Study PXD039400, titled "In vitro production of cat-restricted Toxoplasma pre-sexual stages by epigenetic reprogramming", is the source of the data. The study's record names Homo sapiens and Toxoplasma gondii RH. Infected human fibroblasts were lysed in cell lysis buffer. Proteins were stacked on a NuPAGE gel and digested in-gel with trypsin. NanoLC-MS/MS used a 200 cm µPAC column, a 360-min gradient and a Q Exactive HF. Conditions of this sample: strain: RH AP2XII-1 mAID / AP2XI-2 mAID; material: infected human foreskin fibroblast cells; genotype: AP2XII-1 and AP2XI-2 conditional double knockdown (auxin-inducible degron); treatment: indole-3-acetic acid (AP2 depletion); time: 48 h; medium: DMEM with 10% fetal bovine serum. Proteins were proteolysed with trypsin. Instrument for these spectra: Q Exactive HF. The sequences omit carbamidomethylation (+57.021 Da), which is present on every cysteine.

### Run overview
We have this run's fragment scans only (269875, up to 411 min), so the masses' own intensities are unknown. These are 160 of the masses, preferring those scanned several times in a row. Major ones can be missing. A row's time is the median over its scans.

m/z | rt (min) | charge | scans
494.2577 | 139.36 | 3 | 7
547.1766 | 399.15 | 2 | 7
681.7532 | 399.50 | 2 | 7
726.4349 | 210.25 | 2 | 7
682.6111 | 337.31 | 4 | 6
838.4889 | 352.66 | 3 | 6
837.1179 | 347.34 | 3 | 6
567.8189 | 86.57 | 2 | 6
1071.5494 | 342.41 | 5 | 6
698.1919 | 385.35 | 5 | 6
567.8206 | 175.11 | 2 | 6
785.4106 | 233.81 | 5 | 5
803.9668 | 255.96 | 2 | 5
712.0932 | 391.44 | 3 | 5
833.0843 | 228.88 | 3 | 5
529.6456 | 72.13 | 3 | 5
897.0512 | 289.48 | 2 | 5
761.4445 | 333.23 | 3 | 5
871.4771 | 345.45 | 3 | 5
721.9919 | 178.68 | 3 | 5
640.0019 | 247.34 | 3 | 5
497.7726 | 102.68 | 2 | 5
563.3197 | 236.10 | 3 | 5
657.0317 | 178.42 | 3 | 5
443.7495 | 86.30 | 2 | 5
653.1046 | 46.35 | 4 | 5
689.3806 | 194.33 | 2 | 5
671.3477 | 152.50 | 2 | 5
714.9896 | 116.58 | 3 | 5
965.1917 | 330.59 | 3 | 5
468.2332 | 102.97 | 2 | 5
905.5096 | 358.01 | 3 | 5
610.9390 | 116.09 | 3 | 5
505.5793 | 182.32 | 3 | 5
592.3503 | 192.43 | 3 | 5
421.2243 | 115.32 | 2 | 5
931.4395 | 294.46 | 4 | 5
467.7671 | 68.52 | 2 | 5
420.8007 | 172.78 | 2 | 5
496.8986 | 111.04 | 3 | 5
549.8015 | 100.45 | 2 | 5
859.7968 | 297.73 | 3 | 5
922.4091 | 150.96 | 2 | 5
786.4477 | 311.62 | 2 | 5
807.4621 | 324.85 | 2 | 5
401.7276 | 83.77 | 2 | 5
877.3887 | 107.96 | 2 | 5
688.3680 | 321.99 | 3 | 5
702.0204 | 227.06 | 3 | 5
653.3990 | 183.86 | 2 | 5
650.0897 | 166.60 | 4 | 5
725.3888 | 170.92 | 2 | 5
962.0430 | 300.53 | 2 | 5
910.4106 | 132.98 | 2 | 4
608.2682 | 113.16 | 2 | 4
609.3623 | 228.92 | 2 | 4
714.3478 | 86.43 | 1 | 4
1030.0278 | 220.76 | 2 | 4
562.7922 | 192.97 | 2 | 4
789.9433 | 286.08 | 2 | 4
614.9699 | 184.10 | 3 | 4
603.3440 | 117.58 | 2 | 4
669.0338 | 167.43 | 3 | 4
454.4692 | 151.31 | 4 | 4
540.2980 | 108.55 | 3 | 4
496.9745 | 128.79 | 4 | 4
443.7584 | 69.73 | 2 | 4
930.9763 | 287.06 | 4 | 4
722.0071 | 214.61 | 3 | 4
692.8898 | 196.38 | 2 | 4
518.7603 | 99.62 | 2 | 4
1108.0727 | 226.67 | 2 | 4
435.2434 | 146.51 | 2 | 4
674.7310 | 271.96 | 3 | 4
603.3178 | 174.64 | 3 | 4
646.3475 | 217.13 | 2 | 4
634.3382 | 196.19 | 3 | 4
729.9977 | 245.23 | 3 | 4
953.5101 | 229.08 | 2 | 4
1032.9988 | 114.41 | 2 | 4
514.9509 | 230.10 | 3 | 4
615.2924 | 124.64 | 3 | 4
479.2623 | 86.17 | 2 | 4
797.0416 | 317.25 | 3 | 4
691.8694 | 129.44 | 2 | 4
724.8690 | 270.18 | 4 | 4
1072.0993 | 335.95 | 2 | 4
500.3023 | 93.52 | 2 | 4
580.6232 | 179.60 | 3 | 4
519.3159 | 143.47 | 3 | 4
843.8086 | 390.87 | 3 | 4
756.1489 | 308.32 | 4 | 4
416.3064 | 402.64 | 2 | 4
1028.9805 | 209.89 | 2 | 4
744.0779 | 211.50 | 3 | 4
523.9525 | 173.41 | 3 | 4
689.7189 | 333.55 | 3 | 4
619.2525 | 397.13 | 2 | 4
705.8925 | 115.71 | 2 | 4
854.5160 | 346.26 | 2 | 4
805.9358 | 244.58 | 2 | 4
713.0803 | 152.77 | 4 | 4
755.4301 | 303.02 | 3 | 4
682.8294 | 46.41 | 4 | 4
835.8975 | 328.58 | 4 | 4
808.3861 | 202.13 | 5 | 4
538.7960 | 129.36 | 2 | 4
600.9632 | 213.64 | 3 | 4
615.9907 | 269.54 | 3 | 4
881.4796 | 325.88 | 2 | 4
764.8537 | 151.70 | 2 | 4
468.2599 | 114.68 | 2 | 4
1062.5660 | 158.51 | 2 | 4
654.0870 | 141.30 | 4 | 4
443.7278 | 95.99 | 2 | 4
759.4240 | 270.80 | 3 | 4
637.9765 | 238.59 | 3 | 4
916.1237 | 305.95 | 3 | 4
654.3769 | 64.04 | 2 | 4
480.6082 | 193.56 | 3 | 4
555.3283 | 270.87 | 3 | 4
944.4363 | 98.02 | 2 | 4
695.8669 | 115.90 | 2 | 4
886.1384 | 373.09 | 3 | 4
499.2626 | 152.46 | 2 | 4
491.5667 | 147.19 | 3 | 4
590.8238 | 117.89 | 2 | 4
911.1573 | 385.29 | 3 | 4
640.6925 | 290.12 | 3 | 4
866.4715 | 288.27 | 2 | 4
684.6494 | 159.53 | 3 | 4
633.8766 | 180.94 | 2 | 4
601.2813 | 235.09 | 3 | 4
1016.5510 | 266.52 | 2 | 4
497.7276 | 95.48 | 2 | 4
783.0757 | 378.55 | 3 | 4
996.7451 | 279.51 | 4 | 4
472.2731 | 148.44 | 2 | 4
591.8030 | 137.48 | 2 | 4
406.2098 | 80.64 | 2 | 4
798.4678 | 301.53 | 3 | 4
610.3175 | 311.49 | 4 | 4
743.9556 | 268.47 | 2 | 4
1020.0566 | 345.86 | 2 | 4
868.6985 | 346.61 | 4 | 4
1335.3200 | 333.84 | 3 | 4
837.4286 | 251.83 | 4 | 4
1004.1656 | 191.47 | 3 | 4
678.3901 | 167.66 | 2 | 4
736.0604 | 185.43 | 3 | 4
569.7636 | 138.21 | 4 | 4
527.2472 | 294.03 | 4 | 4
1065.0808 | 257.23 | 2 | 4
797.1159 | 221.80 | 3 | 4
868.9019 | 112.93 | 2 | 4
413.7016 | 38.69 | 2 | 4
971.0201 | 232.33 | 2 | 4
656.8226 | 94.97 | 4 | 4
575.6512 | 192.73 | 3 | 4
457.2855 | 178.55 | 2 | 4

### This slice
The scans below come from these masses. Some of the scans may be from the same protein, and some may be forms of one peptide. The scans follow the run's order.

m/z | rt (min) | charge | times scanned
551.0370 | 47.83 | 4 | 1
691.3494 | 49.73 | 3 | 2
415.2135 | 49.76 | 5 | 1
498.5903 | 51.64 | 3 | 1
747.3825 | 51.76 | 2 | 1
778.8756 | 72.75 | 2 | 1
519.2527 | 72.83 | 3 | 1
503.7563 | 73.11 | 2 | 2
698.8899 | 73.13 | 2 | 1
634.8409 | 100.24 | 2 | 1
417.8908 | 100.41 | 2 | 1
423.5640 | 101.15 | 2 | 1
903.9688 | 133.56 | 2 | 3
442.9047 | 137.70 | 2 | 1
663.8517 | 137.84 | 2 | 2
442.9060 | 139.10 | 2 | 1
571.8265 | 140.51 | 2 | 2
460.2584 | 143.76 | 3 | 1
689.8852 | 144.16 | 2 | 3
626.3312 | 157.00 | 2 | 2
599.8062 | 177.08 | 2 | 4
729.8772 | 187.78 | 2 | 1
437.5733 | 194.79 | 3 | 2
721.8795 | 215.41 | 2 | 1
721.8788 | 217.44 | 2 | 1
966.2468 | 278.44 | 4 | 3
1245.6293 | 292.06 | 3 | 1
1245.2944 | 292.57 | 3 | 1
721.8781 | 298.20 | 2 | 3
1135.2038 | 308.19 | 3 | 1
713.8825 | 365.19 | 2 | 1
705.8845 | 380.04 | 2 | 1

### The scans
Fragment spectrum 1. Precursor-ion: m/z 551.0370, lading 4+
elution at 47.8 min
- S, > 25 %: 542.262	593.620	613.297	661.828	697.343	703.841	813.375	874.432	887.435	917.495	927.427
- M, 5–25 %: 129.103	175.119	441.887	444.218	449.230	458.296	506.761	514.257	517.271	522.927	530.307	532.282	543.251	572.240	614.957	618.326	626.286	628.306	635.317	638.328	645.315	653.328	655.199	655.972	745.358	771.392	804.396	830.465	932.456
Peak labels:
458.296 → y4
618.326 → y5 +C
887.435 → y8 +PGD
444.218 → y8(2+)
645.315 → y11(2+) +HHK
129.103 → y1-H2O
653.328 → b6-NH3
Interpretation: KQIDANLQHHKPGDCPLTK selected as M+1
Confidence: unlikely
Also possible: KQIDAN[+0.9840]LQHHKPGDCPLTK, unlikely; KQIDANLQ[+0.9840]HHKPGDCPLTK, unlikely; KQ[+0.9840]IDANLQHHKPGDCPLTK, unlikely
Deamidation and a 13C precursor both add about 1 Da.

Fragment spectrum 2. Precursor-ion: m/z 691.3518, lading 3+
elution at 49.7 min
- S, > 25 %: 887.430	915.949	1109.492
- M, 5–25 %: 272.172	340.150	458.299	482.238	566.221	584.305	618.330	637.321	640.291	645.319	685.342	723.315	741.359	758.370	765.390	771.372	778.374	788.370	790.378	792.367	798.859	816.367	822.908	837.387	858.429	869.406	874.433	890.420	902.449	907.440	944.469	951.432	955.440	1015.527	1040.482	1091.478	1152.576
Peak labels:
458.299 → y4
618.330 → y5 +C
790.378 → y7 +GD
887.430 → y8 +P
1015.527 → y9 +K
1152.576 → y10 +H
645.319 → y11(2+) +H
822.908 → y14(2+) +NLQ
858.429 → y15(2+) +A
915.949 → y16(2+) +D
869.406 → y8-H2O
907.440 → y16-NH3(2+)
340.150 → b3-NH3
637.321 → b6-H2O
765.390 → b7-H2O
902.449 → b8-H2O
1040.482 → b9-NH3
584.305 → b10-H2O(2+)
798.859 → b14-H2O(2+)
685.342 → p-H2O(3+)
Interpretation: QIDANLQHHKPGDCPLTK
Confidence: confident
Also possible: none

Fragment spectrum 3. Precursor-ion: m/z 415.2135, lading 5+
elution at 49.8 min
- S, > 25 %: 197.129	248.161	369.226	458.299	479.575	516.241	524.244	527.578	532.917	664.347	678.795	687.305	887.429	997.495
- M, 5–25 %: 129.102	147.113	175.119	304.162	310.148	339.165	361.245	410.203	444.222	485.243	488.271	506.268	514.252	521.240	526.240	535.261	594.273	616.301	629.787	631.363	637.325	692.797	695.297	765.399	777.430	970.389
Peak labels:
147.113 → y1 +K
248.161 → y2 +T
361.245 → y3 +L
458.299 → y4 +P
887.429 → y8
444.222 → y8(2+)
129.102 → y1-H2O
339.165 → b3-H2O
410.203 → b4-H2O
524.244 → b5-H2O
637.325 → b6-H2O
Interpretation: QIDANLQHHKPGDCPLTK
Confidence: probable
Also possible: none

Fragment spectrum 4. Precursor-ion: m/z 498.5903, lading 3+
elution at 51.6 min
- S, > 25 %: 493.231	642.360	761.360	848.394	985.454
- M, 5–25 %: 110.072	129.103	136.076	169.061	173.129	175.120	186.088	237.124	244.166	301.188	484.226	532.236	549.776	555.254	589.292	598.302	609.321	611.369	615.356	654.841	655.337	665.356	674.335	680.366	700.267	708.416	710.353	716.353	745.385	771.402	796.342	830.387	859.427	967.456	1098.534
Peak labels:
244.166 → y2 +PK
301.188 → y3 +G
674.335 → y6 +CNV
761.360 → y7 +S
848.394 → y8 +S
985.454 → y9 +H
493.231 → y9(2+)
1098.534 → y10 +L
549.776 → y10(2+)
598.302 → y11(2+) +P
654.841 → y12(2+) +L
186.088 → b2 +GQ
129.103 → y1-H2O
830.387 → y8-H2O
484.226 → y9-H2O(2+)
589.292 → y11-H2O(2+)
710.353 → y13-NH3(2+)
169.061 → b2-NH3
110.072 → imm. H
655.337 → y12(2+) M+1
Interpretation: GQLPLHSSCNVGPK
Confidence: confident
Also possible: none

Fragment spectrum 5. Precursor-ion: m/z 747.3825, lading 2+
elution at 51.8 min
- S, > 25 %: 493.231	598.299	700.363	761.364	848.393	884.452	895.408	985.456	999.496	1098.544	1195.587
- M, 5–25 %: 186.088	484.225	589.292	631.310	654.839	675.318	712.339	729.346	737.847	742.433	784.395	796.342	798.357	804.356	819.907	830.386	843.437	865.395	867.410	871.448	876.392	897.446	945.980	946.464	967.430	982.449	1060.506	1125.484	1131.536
Same neutral mass as scan 4, at another charge and at about the same time. Shared peaks include scan 4's b2, y7, y8, y9, y9(2+), y10, y11(2+) and y12(2+).
Peak labels:
761.364 → y7
848.393 → y8 +S
985.456 → y9 +H
493.231 → y9(2+)
1098.544 → y10 +L
1195.587 → y11 +P
598.299 → y11(2+)
654.839 → y12(2+) +L
186.088 → b2 +GQ
830.386 → y8-H2O
484.225 → y9-H2O(2+)
589.292 → y11-H2O(2+)
Interpretation: GQLPLHSSCNVGPK
Confidence: probable
Also possible: none

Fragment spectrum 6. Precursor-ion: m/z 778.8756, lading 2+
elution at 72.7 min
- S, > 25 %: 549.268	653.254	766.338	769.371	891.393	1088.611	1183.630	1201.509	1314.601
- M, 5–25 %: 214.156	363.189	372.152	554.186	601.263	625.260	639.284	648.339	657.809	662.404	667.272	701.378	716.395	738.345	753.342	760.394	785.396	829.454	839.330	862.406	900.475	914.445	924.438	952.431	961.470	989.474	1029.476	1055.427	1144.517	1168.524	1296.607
Peak labels:
363.189 → y3 +TDK
549.268 → y4 +W
648.339 → y5 +V
785.396 → y6 +H
914.445 → y7 +E
1029.476 → y8 +D
1201.509 → y10 +GD
601.263 → y10(2+)
1314.601 → y11 +I
657.809 → y11(2+)
1296.607 → y11-H2O
753.342 → b7-H2O
891.393 → b8-NH3
989.474 → b9-H2O
214.156 → a2
769.371 → p-H2O(2+)
Interpretation: QLIGDDEHVWTDK selected as M+1
Confidence: confident
Also possible: none

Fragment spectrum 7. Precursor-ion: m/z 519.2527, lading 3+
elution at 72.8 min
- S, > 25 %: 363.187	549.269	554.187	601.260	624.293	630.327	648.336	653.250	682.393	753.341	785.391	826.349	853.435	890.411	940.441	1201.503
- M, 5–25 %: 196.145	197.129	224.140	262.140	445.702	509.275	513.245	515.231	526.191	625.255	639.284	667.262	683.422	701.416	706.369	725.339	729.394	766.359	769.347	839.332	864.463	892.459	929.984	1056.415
Peak labels:
262.140 → y2 +DK
363.187 → y3 +T
549.269 → y4 +W
648.336 → y5 +V
785.391 → y6 +H
515.231 → y8(2+) +DE
1201.503 → y10 +GD
601.260 → y10(2+)
630.327 → y5-H2O
224.140 → b2-H2O
509.275 → b5-H2O
624.293 → b6-H2O
753.341 → b7-H2O
890.411 → b8-H2O
445.702 → b8-H2O(2+)
639.284 → b11-NH3(2+)
513.245 → p-H2O(3+)
Interpretation: QLIGDDEHVWTDK
Confidence: confident
Also possible: none

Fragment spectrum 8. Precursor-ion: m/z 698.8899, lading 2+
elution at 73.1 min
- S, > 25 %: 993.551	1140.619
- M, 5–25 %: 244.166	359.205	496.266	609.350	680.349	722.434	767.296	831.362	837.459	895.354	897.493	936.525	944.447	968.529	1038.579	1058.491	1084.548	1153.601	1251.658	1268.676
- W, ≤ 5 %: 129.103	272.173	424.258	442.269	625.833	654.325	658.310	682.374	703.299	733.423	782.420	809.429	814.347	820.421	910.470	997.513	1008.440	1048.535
Peak labels:
359.205 → y3 +PSR
496.266 → y4 +H
609.350 → y5 +L
722.434 → y6 +I
837.459 → y7 +D
936.525 → y8 +V
993.551 → y9 +G
1140.619 → y10 +F
1268.676 → y11 +Q
1038.579 → b9
1251.658 → y11-NH3
625.833 → y11-H2O(2+)
Interpretation: KQFGVDILHPSR
Confidence: confident
Also possible: none

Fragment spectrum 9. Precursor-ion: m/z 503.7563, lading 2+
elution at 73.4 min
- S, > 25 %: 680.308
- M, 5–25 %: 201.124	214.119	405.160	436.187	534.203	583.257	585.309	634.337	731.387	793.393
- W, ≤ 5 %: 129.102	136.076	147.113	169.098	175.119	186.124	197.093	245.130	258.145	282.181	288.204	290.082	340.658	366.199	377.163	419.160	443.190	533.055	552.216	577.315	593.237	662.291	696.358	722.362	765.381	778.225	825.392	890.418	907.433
Peak labels:
147.113 → y1 +K
436.187 → y3 +CE
583.257 → y4 +F
680.308 → y5 +P
340.658 → y5(2+)
793.393 → y6 +I
907.433 → y7 +N
214.119 → b2 +VN
129.102 → y1-H2O
258.145 → y2-H2O
419.160 → y3-NH3
197.093 → b2-NH3
186.124 → a2
245.130 → PF internal
290.082 → CE internal
405.160 → PFC internal
534.203 → PFCE internal
Interpretation: VNIPFCEK
Confidence: confident
Also possible: none

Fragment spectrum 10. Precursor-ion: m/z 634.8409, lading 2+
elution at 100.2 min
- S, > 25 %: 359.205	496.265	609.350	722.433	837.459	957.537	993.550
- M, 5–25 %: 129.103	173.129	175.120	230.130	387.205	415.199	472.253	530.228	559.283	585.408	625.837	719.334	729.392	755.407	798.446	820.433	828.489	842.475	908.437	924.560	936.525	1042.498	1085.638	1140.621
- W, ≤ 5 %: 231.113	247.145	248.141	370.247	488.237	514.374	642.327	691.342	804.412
Relative to scan 8, the neutral mass is about 128.10 Da lighter. The peaks in common include that scan's y3, y4, y5, y6, y7, y8, y9 and y10.
Peak labels:
175.120 → y1 +R
359.205 → y3 +PS
496.265 → y4 +H
609.350 → y5 +L
722.433 → y6 +I
837.459 → y7 +D
936.525 → y8 +V
993.550 → y9 +G
1140.621 → y10 +F
820.433 → y7-NH3
415.199 → b4-NH3
530.228 → b5-NH3
642.327 → b6-H2O
755.407 → b7-H2O
248.141 → a2
625.837 → p-H2O(2+)
Interpretation: QFGVDILHPSR
Confidence: confident
Also possible: none

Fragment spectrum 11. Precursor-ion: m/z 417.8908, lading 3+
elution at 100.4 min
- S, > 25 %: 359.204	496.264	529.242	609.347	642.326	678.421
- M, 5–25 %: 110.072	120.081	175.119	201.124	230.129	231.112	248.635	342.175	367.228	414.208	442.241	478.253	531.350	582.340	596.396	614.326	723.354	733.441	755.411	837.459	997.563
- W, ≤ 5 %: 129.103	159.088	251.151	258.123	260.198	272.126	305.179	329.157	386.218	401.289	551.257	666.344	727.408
Relative to scan 10, the neutral mass is about 17.02 Da lighter. The peaks in common include scan 10's y1, y3, y4, y5 and y7.
Peak labels:
175.119 → y1 +R
359.204 → y3 +PS
496.264 → y4 +H
248.635 → y4(2+)
609.347 → y5 +L
305.179 → y5(2+)
837.459 → y7 +DI
342.175 → y3-NH3
478.253 → y4-H2O
231.112 → a2
251.151 → LH internal
272.126 → GVD internal
110.072 → imm. H
120.081 → imm. F
Interpretation: [-17.0265]-QFGVDILHPSR
Confidence: confident
Also possible: none

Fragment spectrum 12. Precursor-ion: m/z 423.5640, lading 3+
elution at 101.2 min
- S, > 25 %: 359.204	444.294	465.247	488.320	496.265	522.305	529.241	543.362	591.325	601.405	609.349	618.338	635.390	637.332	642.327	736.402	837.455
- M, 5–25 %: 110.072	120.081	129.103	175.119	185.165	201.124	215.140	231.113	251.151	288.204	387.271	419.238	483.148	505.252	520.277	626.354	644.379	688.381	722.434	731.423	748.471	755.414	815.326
The same neutral mass as scan 10, at another charge. Recurring here: scan 10's y1, y3, y4, y5, y6 and y7.
Peak labels:
175.119 → y1 +R
359.204 → y3 +PS
496.265 → y4 +H
609.349 → y5 +L
722.434 → y6 +I
837.455 → y7 +D
419.238 → y7(2+)
529.241 → b5-H2O
642.327 → b6-H2O
755.414 → b7-H2O
110.072 → imm. H
120.081 → imm. F
Interpretation: QFGVDILHPSR
Confidence: confident
Also possible: none

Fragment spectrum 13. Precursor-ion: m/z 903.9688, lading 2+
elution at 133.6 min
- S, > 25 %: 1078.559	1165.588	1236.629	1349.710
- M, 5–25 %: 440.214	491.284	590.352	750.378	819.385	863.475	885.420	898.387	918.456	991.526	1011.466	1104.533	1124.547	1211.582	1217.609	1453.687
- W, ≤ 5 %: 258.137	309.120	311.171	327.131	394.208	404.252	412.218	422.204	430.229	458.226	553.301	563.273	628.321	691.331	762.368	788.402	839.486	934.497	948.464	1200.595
Peak labels:
404.252 → y4
491.284 → y5 +S
590.352 → y6 +V
750.378 → y7 +C
863.475 → y8 +L
934.497 → y9 +A
991.526 → y10 +G
1078.559 → y11 +S
1165.588 → y12 +S
1236.629 → y13 +A
1349.710 → y14 +I
458.226 → b5
327.131 → b4-H2O
440.214 → b5-H2O
553.301 → b6-H2O
430.229 → a5
Interpretation: EAGSLIASSGALCVSSGLK
Confidence: confident
Also possible: none

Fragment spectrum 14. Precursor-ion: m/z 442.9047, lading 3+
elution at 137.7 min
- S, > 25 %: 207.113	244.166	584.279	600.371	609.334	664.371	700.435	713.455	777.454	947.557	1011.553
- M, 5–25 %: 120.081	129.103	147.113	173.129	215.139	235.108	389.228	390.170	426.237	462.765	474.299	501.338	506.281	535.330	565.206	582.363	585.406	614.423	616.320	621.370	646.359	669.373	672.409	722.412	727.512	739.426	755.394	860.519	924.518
Peak labels:
147.113 → y1 +K
535.330 → y4 +M[+15.9949]LK
664.371 → y5 +E
777.454 → y6 +L
389.228 → y6(2+)
924.518 → y7 +F
462.765 → y7(2+)
1011.553 → y8 +S
506.281 → y8(2+)
129.103 → y1-H2O
600.371 → y5-CH4SO
646.359 → y5-H2O
713.455 → y6-CH4SO
860.519 → y7-CH4SO
947.557 → y8-CH4SO
390.170 → LEM[+15.9949] internal
120.081 → imm. F
Interpretation: DSISFLEM[+15.9949]LKK
Confidence: confident
Also possible: none

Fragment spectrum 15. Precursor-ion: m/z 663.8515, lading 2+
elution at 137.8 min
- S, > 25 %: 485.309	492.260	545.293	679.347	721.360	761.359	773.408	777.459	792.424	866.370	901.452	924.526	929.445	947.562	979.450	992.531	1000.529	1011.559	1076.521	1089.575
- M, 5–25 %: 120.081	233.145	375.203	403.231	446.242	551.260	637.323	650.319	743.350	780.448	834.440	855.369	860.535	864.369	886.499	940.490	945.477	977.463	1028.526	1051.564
The same neutral mass as scan 14, at another charge and at about the same time. Recurring here: that scan's y6, y7 and y8.
Peak labels:
777.459 → y6
924.526 → y7 +F
1011.559 → y8 +S
947.562 → y8-CH4SO
120.081 → imm. F
Interpretation: DSISFLEM[+15.9949]LKK
Confidence: probable
Also possible: none

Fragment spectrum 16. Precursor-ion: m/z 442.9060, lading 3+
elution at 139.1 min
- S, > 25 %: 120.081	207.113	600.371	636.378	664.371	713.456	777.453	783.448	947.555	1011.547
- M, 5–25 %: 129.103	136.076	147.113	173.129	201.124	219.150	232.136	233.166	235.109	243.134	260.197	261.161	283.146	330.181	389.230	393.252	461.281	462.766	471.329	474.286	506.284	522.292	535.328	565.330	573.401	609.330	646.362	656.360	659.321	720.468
Same precursor as scan 14. Shared peaks include scan 14's y1, y4, y5, y6, y6(2+), y7(2+), y8 and y8(2+).
Peak labels:
147.113 → y1 +K
535.328 → y4 +M[+15.9949]LK
664.371 → y5 +E
777.453 → y6 +L
389.230 → y6(2+)
462.766 → y7(2+) +F
1011.547 → y8 +S
506.284 → y8(2+)
129.103 → y1-H2O
471.329 → y4-CH4SO
600.371 → y5-CH4SO
646.362 → y5-H2O
713.456 → y6-CH4SO
947.555 → y8-CH4SO
474.286 → y8-CH4SO(2+)
120.081 → imm. F
Interpretation: DSISFLEM[+15.9949]LKK
Confidence: confident
Also possible: none

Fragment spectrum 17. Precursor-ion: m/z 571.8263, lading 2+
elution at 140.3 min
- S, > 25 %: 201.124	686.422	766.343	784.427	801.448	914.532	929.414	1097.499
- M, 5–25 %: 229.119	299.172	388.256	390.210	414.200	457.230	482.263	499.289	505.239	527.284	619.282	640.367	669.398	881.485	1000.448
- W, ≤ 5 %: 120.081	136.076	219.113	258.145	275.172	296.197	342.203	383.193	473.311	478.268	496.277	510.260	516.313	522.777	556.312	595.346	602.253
Peak labels:
275.172 → y2 +QK
388.256 → y3 +L
516.313 → y4 +Q
686.422 → y6 +LG
801.448 → y7 +D
914.532 → y8 +L
229.119 → b2 +DI
342.203 → b3 +L
457.230 → b4 +D
258.145 → y2-NH3
499.289 → y4-NH3
556.312 → y5-NH3
669.398 → y6-NH3
784.427 → y7-NH3
201.124 → a2
299.172 → LGQ internal
414.200 → DLGQ internal
Interpretation: DILDLGQLQK
Confidence: confident
Also possible: none

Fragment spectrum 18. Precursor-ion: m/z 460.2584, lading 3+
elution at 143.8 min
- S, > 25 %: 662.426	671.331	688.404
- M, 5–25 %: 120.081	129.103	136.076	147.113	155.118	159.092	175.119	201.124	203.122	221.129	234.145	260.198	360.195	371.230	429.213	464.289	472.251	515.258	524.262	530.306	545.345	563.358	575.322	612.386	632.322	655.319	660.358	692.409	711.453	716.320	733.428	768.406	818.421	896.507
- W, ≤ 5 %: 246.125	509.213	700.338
Peak labels:
147.113 → y1 +K
260.198 → y2 +L
464.289 → y4 +FG
563.358 → y5 +V
662.426 → y6 +V
129.103 → y1-H2O
120.081 → imm. F
Interpretation: VSDSQSIVVFGLK
Confidence: probable
Also possible: none

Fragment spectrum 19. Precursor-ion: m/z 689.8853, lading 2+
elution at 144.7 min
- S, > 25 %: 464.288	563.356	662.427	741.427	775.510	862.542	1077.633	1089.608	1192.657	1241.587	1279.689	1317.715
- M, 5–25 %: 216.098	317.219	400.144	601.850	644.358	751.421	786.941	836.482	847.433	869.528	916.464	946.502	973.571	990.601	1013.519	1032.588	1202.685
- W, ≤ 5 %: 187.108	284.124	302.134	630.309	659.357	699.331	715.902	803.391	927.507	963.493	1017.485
The same neutral mass as scan 18, at another charge. Shared peaks include scan 18's y4, y5 and y6.
Peak labels:
317.219 → y3 +GLK
464.288 → y4 +F
563.356 → y5 +V
662.427 → y6 +V
775.510 → y7 +I
862.542 → y8 +S
990.601 → y9 +Q
1077.633 → y10 +S
1192.657 → y11 +D
1279.689 → y12 +S
187.108 → b2 +VS
302.134 → b3 +D
973.571 → y9-NH3
284.124 → b3-H2O
699.331 → b7-H2O
216.098 → SQ internal
Interpretation: VSDSQSIVVFGLK
Confidence: confident
Also possible: none

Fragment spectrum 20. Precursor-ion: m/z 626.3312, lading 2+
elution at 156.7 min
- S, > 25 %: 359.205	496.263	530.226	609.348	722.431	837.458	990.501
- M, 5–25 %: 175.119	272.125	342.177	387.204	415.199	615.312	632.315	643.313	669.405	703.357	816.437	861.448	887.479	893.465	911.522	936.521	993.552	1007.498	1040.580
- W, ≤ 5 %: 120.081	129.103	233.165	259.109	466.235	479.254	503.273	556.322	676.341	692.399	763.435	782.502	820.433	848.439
The same neutral mass as scan 11, in a different charge state, but 56 min later. The peaks in common include that scan's y1, y3, y4, y5 and y7.
Peak labels:
175.119 → y1 +R
359.205 → y3 +PS
496.263 → y4 +H
609.348 → y5 +L
722.431 → y6 +I
837.458 → y7 +D
936.521 → y8 +V
993.552 → y9 +G
259.109 → b2 +[-17.0265]-QF
415.199 → b4 +GV
530.226 → b5 +D
643.313 → b6 +I
893.465 → b8 +LH
990.501 → b9 +P
342.177 → y3-NH3
820.433 → y7-NH3
387.204 → a4
615.312 → a6
272.125 → GVD internal
120.081 → imm. F
Interpretation: [-17.0265]-QFGVDILHPSR
Confidence: confident
Also possible: none

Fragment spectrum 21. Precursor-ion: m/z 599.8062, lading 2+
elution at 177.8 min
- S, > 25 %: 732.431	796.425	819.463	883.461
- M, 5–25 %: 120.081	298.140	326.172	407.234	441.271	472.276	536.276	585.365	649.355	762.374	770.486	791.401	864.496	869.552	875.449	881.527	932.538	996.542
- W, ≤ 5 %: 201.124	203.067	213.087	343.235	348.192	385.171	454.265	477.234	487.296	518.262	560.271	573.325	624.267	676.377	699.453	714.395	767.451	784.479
Compared with scan 15, the neutral mass is about 128.09 Da lighter. Shifted by that mass: that scan's y6 to 649.355 (y5 here), y7 to 796.425 (y6 here), y8 to 883.461 (y7 here).
Peak labels:
407.234 → y3 +M[+15.9949]LK
536.276 → y4 +E
649.355 → y5 +L
796.425 → y6 +F
883.461 → y7 +S
996.542 → y8 +I
203.067 → b2 +DS
343.235 → y3-CH4SO
472.276 → y4-CH4SO
518.262 → y4-H2O
585.365 → y5-CH4SO
732.431 → y6-CH4SO
819.463 → y7-CH4SO
298.140 → b3-H2O
385.171 → b4-H2O
348.192 → ISF internal
477.234 → SFLE internal
120.081 → imm. F
Interpretation: DSISFLEM[+15.9949]LK
Confidence: confident
Also possible: none

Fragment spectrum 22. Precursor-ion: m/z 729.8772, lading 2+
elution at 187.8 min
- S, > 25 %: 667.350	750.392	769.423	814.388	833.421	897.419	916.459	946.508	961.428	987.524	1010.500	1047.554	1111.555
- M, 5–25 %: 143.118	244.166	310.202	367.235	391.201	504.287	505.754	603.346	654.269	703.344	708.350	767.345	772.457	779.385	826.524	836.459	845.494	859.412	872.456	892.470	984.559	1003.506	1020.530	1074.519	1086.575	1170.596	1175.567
Peak labels:
244.166 → y2 +PK
391.201 → y3 +M[+15.9949]
504.287 → y4 +L
667.350 → y5 +Y
961.428 → y7 +MM[+31.9898]
1074.519 → y8 +L
1175.567 → y9 +T
897.419 → y7-CH4SO
1111.555 → y9-CH4SO
367.235 → b4-H2O
143.118 → a2
Interpretation: GILTLMM[+31.9898]YLM[+15.9949]PK
Confidence: possible
Also possible: GILTLM[+31.9898]MYLM[+15.9949]PK, possible
These differ only in where the modification sits.

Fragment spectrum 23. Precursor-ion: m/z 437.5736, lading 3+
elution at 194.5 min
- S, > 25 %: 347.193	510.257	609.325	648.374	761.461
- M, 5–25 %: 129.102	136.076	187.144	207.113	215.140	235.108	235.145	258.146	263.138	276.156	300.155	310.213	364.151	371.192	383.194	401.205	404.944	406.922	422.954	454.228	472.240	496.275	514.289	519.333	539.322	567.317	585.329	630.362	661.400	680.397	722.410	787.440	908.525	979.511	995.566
Compared with scan 15, this peptide measures about 15.99 Da lighter. Moved by the same mass: that scan's y6 to 761.461, y7 to 908.525, y8 to 995.566.
Peak labels:
519.333 → y4
648.374 → y5 +E
761.461 → y6 +L
908.525 → y7 +F
995.566 → y8 +S
129.102 → y1-H2O
630.362 → y5-H2O
Interpretation: DSISFLEMLKK
Confidence: confident
Also possible: none
Probably co-isolated: LTLADALVYAEK [z=3] - b2 215.140, y2 276.156, y3 347.193, y4 510.257, b5 514.289, b6 585.329, y5 609.325, y6 722.410, y9 979.511

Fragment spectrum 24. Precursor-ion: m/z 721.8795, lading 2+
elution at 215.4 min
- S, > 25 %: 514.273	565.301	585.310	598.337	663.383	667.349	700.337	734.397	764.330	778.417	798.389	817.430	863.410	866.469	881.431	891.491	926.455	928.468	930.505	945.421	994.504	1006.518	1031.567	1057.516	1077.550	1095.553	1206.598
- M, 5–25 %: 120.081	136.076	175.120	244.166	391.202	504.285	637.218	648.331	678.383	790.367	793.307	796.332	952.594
Peak labels:
244.166 → y2 +PK
391.202 → y3 +M[+15.9949]
504.285 → y4 +L
667.349 → y5 +Y
798.389 → y6 +M
945.421 → y7 +M[+15.9949]
734.397 → y6-CH4SO
881.431 → y7-CH4SO
1095.553 → y9-CH4SO
136.076 → imm. Y
Interpretation: GILTLM[+15.9949]MYLM[+15.9949]PK
Confidence: probable
Also possible: none

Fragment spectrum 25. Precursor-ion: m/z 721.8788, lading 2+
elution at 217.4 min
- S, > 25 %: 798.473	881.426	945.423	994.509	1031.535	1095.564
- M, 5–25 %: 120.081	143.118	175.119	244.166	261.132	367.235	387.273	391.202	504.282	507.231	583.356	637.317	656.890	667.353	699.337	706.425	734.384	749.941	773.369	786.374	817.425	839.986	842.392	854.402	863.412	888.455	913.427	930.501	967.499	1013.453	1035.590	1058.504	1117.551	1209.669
Same precursor as scan 24, but 2 min later. A modification may sit on another residue here, which would move the fragments between the two sites. Recurring here: scan 24's y2, y3, y4, y5 and y7.
Peak labels:
244.166 → y2 +PK
391.202 → y3 +M[+15.9949]
504.282 → y4 +L
667.353 → y5 +Y
945.423 → y7 +MM[+15.9949]
1058.504 → y8 +L
881.426 → y7-CH4SO
994.509 → y8-CH4SO
1095.564 → y9-CH4SO
367.235 → b4-H2O
143.118 → a2
Interpretation: GILTLMM[+15.9949]YLM[+15.9949]PK
Confidence: possible
Also possible: GILTLM[+15.9949]MYLM[+15.9949]PK, unlikely
These differ only in where the modification sits.

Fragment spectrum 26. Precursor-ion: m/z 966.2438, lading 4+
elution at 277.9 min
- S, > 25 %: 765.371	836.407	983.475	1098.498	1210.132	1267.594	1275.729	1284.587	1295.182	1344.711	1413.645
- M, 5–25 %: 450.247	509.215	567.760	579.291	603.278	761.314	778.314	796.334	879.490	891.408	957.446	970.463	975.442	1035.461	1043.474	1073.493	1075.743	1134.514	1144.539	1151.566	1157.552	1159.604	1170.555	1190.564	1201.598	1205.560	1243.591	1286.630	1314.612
Peak labels:
879.490 → y7
1275.729 → y11
1159.604 → y20(2+)
1210.132 → y21(2+) +T
1295.182 → y23(2+) +GI
1344.711 → y24(2+) +V
975.442 → b8
1201.598 → y21-NH3(2+)
Interpretation: EIDFQENVQAVGITCAQLFHNTAPSVLYEQALKK
Confidence: possible
Also possible: none
Probably co-isolated: STVYCNAIAQGGEEEWDFAWEQFR [z=3] - y3 450.247, y4 579.291, y5 765.371, b7 796.334, y6 836.407, y7 983.475, y8 1098.498, y9 1284.587

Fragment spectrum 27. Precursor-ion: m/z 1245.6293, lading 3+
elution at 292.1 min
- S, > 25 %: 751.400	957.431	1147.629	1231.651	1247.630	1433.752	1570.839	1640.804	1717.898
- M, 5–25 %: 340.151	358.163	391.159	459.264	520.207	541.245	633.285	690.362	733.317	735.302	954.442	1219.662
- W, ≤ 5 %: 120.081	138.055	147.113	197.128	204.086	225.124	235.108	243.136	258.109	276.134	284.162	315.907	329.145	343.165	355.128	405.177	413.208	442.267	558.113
Peak labels:
147.113 → y1 +K
751.400 → y6
1147.629 → y10
1433.752 → y13 +NTA
1570.839 → y14 +H
1717.898 → y15 +F
243.136 → b2 +EI
358.163 → b3 +D
633.285 → b5 +FQ
442.267 → y4-NH3
225.124 → b2-H2O
340.151 → b3-H2O
957.431 → b8-H2O
258.109 → QE internal
276.134 → FQ internal
284.162 → PSV internal
329.145 → EQA internal
343.165 → ENV internal
391.159 → DFQ internal
405.177 → FQE internal
520.207 → DFQE internal
120.081 → imm. F
Interpretation: EIDFQENVQAVGITCAQLFHNTAPSVLYEQALK selected as M+1
Confidence: probable
Also possible: none

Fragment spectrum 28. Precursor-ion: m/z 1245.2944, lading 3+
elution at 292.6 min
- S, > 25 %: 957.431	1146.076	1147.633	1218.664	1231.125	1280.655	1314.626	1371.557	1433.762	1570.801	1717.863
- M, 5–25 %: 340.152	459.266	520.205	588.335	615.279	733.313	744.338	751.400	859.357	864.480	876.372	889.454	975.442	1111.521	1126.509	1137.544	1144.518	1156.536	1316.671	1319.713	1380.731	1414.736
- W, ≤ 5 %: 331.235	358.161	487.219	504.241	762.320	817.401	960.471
Peak labels:
331.235 → y3 +ALK
588.335 → y5 +EQ
751.400 → y6 +Y
864.480 → y7 +L
1147.633 → y10 +PSV
1218.664 → y11 +A
1319.713 → y12 +T
1433.762 → y13 +N
1570.801 → y14 +H
1717.863 → y15 +F
1146.076 → y20(2+)
1231.125 → y22(2+) +GI
1280.655 → y23(2+) +V
358.161 → b3 +EID
762.320 → b6 +FQE
876.372 → b7 +N
975.442 → b8 +V
1137.544 → y20-NH3(2+)
340.152 → b3-H2O
487.219 → b4-H2O
615.279 → b5-H2O
859.357 → b7-NH3
957.431 → b8-H2O
1156.536 → b10-H2O
504.241 → IDFQ internal
520.205 → DFQE internal
Interpretation: EIDFQENVQAVGITCAQLFHNTAPSVLYEQALK
Confidence: confident
Also possible: none

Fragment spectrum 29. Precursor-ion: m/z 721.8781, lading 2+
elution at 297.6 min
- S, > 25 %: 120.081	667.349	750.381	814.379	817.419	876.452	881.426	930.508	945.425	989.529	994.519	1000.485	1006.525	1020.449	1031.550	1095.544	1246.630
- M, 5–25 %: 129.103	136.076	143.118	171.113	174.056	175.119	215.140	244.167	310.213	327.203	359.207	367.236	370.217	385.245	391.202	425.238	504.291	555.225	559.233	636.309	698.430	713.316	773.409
The same precursor as scan 24, but 82 min later. A modification may sit on another residue here, which would move the fragments between the two sites. Recurring here: scan 24's y2, y3, y4, y5 and y7.
Peak labels:
244.167 → y2 +PK
391.202 → y3 +M[+15.9949]
504.291 → y4 +L
667.349 → y5 +Y
814.379 → y6 +M[+15.9949]
945.425 → y7 +M
171.113 → b2 +GI
385.245 → b4 +LT
129.103 → y1-H2O
327.203 → y3-CH4SO
750.381 → y6-CH4SO
881.426 → y7-CH4SO
367.236 → b4-H2O
143.118 → a2
136.076 → imm. Y
Interpretation: GILTLMM[+15.9949]YLM[+15.9949]PK
Confidence: probable
Also possible: none

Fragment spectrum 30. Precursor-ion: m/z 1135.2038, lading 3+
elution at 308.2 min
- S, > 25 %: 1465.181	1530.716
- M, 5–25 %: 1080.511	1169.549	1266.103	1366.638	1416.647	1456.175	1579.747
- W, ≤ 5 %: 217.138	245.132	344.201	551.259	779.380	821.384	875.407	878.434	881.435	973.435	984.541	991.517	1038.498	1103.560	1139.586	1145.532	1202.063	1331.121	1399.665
Peak labels:
821.384 → y7
1530.716 → y13
1080.511 → y18(2+)
1266.103 → y21(2+) +ELE
1416.647 → y24(2+) +TAE
1465.181 → y25(2+) +P
245.132 → b2 +ML
344.201 → b3 +V
1366.638 → y12-NH3
1456.175 → y25-H2O(2+)
217.138 → a2
Interpretation: MLVMPTAEELENFRPDFTIYNAGCFPANR
Confidence: probable
Also possible: none

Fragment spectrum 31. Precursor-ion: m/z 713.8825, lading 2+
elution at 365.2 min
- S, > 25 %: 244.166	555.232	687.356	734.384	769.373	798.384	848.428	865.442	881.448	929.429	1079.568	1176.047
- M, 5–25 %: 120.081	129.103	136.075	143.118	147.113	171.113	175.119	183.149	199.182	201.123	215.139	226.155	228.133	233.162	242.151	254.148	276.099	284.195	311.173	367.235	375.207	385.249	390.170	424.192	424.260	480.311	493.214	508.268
Relative to scan 29, this peptide measures about 15.99 Da lighter. Recurring here: that scan's b2, b4 and y2. Moved by the same mass: that scan's y3 to 375.207, y6 to 798.384, y7 to 929.429.
Peak labels:
147.113 → y1 +K
244.166 → y2 +P
375.207 → y3 +M
798.384 → y6 +M[+15.9949]YL
929.429 → y7 +M
171.113 → b2 +GI
284.195 → b3 +L
385.249 → b4 +T
129.103 → y1-H2O
226.155 → y2-H2O
1079.568 → y9-CH4SO
367.235 → b4-H2O
143.118 → a2
424.192 → M[+15.9949]YL internal
493.214 → TLMM[+15.9949] internal
555.232 → LMM[+15.9949]Y internal
136.075 → imm. Y
Interpretation: GILTLMM[+15.9949]YLMPK
Confidence: probable
Also possible: none

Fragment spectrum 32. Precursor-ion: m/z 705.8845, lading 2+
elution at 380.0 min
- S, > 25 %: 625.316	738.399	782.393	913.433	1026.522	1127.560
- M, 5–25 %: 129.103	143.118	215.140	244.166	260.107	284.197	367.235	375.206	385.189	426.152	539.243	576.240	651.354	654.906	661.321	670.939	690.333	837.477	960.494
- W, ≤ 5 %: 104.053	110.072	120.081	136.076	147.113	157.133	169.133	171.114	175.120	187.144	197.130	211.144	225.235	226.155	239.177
Against scan 31, the neutral mass is about 16.00 Da lighter. Recurring here: that scan's b2, b3, y1, y2 and y3. Shifted by that mass: that scan's y6 to 782.393, y7 to 913.433.
Peak labels:
147.113 → y1 +K
244.166 → y2 +P
375.206 → y3 +M
651.354 → y5 +YL
782.393 → y6 +M
913.433 → y7 +M
1026.522 → y8 +L
1127.560 → y9 +T
171.114 → b2 +GI
284.197 → b3 +L
129.103 → y1-H2O
226.155 → y2-H2O
367.235 → b4-H2O
143.118 → a2
187.144 → LT-CO internal
197.130 → LT-H2O internal
215.140 → LT internal
426.152 → MMY internal
104.053 → imm. M
136.076 → imm. Y
Interpretation: GILTLMMYLMPK
Confidence: confident
Also possible: none

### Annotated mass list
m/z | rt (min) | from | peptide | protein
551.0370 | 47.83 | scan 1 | KQIDANLQHHKPGDCPLTK selected as M+1 (only a guess) | phosphoenolpyruvate carboxykinase (ATP) (V4Z074), if the peptide is right
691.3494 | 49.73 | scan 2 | QIDANLQHHKPGDCPLTK | phosphoenolpyruvate carboxykinase (ATP) (V4Z074)
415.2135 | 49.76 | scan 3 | QIDANLQHHKPGDCPLTK | phosphoenolpyruvate carboxykinase (ATP) (V4Z074)
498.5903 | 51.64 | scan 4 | GQLPLHSSCNVGPK | phosphoenolpyruvate carboxykinase (ATP) (V4Z074)
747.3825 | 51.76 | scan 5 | GQLPLHSSCNVGPK | phosphoenolpyruvate carboxykinase (ATP) (V4Z074)
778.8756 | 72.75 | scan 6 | QLIGDDEHVWTDK selected as M+1 | phosphoenolpyruvate carboxykinase (ATP) (V4Z074)
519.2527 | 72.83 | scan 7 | QLIGDDEHVWTDK | phosphoenolpyruvate carboxykinase (ATP) (V4Z074)
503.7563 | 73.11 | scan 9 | VNIPFCEK | phosphoenolpyruvate carboxykinase (ATP) (V4Z074)
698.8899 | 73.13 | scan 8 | KQFGVDILHPSR | 40S ribosomal protein S24 (A0A125YKH1)
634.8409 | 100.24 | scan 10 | QFGVDILHPSR | 40S ribosomal protein S24 (A0A125YKH1)
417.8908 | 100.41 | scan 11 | [-17.0265]-QFGVDILHPSR | 40S ribosomal protein S24 (A0A125YKH1)
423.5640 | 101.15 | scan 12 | QFGVDILHPSR | 40S ribosomal protein S24 (A0A125YKH1)
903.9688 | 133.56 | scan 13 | EAGSLIASSGALCVSSGLK | phosphoenolpyruvate carboxykinase (ATP) (V4Z074)
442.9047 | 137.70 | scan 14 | DSISFLEM[+15.9949]LKK | phosphoenolpyruvate carboxykinase (ATP) (V4Z074)
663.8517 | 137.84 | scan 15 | DSISFLEM[+15.9949]LKK | phosphoenolpyruvate carboxykinase (ATP) (V4Z074)
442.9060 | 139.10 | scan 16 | DSISFLEM[+15.9949]LKK | phosphoenolpyruvate carboxykinase (ATP) (V4Z074)
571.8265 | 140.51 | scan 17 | DILDLGQLQK | phosphoenolpyruvate carboxykinase (ATP) (V4Z074)
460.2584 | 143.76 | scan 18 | VSDSQSIVVFGLK | 40S ribosomal protein S24 (A0A125YKH1)
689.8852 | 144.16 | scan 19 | VSDSQSIVVFGLK | 40S ribosomal protein S24 (A0A125YKH1)
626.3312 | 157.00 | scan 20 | [-17.0265]-QFGVDILHPSR | 40S ribosomal protein S24 (A0A125YKH1)
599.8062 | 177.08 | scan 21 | DSISFLEM[+15.9949]LK | phosphoenolpyruvate carboxykinase (ATP) (V4Z074)
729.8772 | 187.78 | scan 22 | GILTLMM[+31.9898]YLM[+15.9949]PK (site uncertain) | phosphoenolpyruvate carboxykinase (ATP) (V4Z074)
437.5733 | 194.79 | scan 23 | DSISFLEMLKK | phosphoenolpyruvate carboxykinase (ATP) (V4Z074)
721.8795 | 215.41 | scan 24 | GILTLM[+15.9949]MYLM[+15.9949]PK | phosphoenolpyruvate carboxykinase (ATP) (V4Z074)
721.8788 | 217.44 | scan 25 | GILTLMM[+15.9949]YLM[+15.9949]PK (site uncertain) | phosphoenolpyruvate carboxykinase (ATP) (V4Z074)
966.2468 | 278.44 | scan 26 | EIDFQENVQAVGITCAQLFHNTAPSVLYEQALKK (uncertain) | phosphoenolpyruvate carboxykinase (ATP) (V4Z074), if the peptide is right
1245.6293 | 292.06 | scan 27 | EIDFQENVQAVGITCAQLFHNTAPSVLYEQALK selected as M+1 | phosphoenolpyruvate carboxykinase (ATP) (V4Z074)
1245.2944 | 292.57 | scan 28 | EIDFQENVQAVGITCAQLFHNTAPSVLYEQALK | phosphoenolpyruvate carboxykinase (ATP) (V4Z074)
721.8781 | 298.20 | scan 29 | GILTLMM[+15.9949]YLM[+15.9949]PK | phosphoenolpyruvate carboxykinase (ATP) (V4Z074)
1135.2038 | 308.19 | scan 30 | MLVMPTAEELENFRPDFTIYNAGCFPANR | phosphoenolpyruvate carboxykinase (ATP) (V4Z074)
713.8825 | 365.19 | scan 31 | GILTLMM[+15.9949]YLMPK | phosphoenolpyruvate carboxykinase (ATP) (V4Z074)
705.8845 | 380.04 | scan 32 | GILTLMMYLMPK | phosphoenolpyruvate carboxykinase (ATP) (V4Z074)

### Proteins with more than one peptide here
- Scans 2, 3, 4, 5, 6, 7, 9, 13, 14, 15, 16, 17, 21, 22, 23, 24, 25, 27, 28, 29, 30, 31 and 32: 11 peptides of phosphoenolpyruvate carboxykinase (ATP) (TGVEG_289650, V4Z074, Toxoplasma gondii). These scans cover residues 107-135, 137-179, 181-199, 224-231, 283-311, 345-356, 358-371 and 395-407 of its 677 residues. Scans 1 and 26 may belong here too.
- Scans 8, 10, 11, 12, 18, 19 and 20: 3 peptides of 40S ribosomal protein S24 (TGVEG_215460, A0A125YKH1, Toxoplasma gondii). These scans cover residues 155-166 and 184-196 of its 267 residues.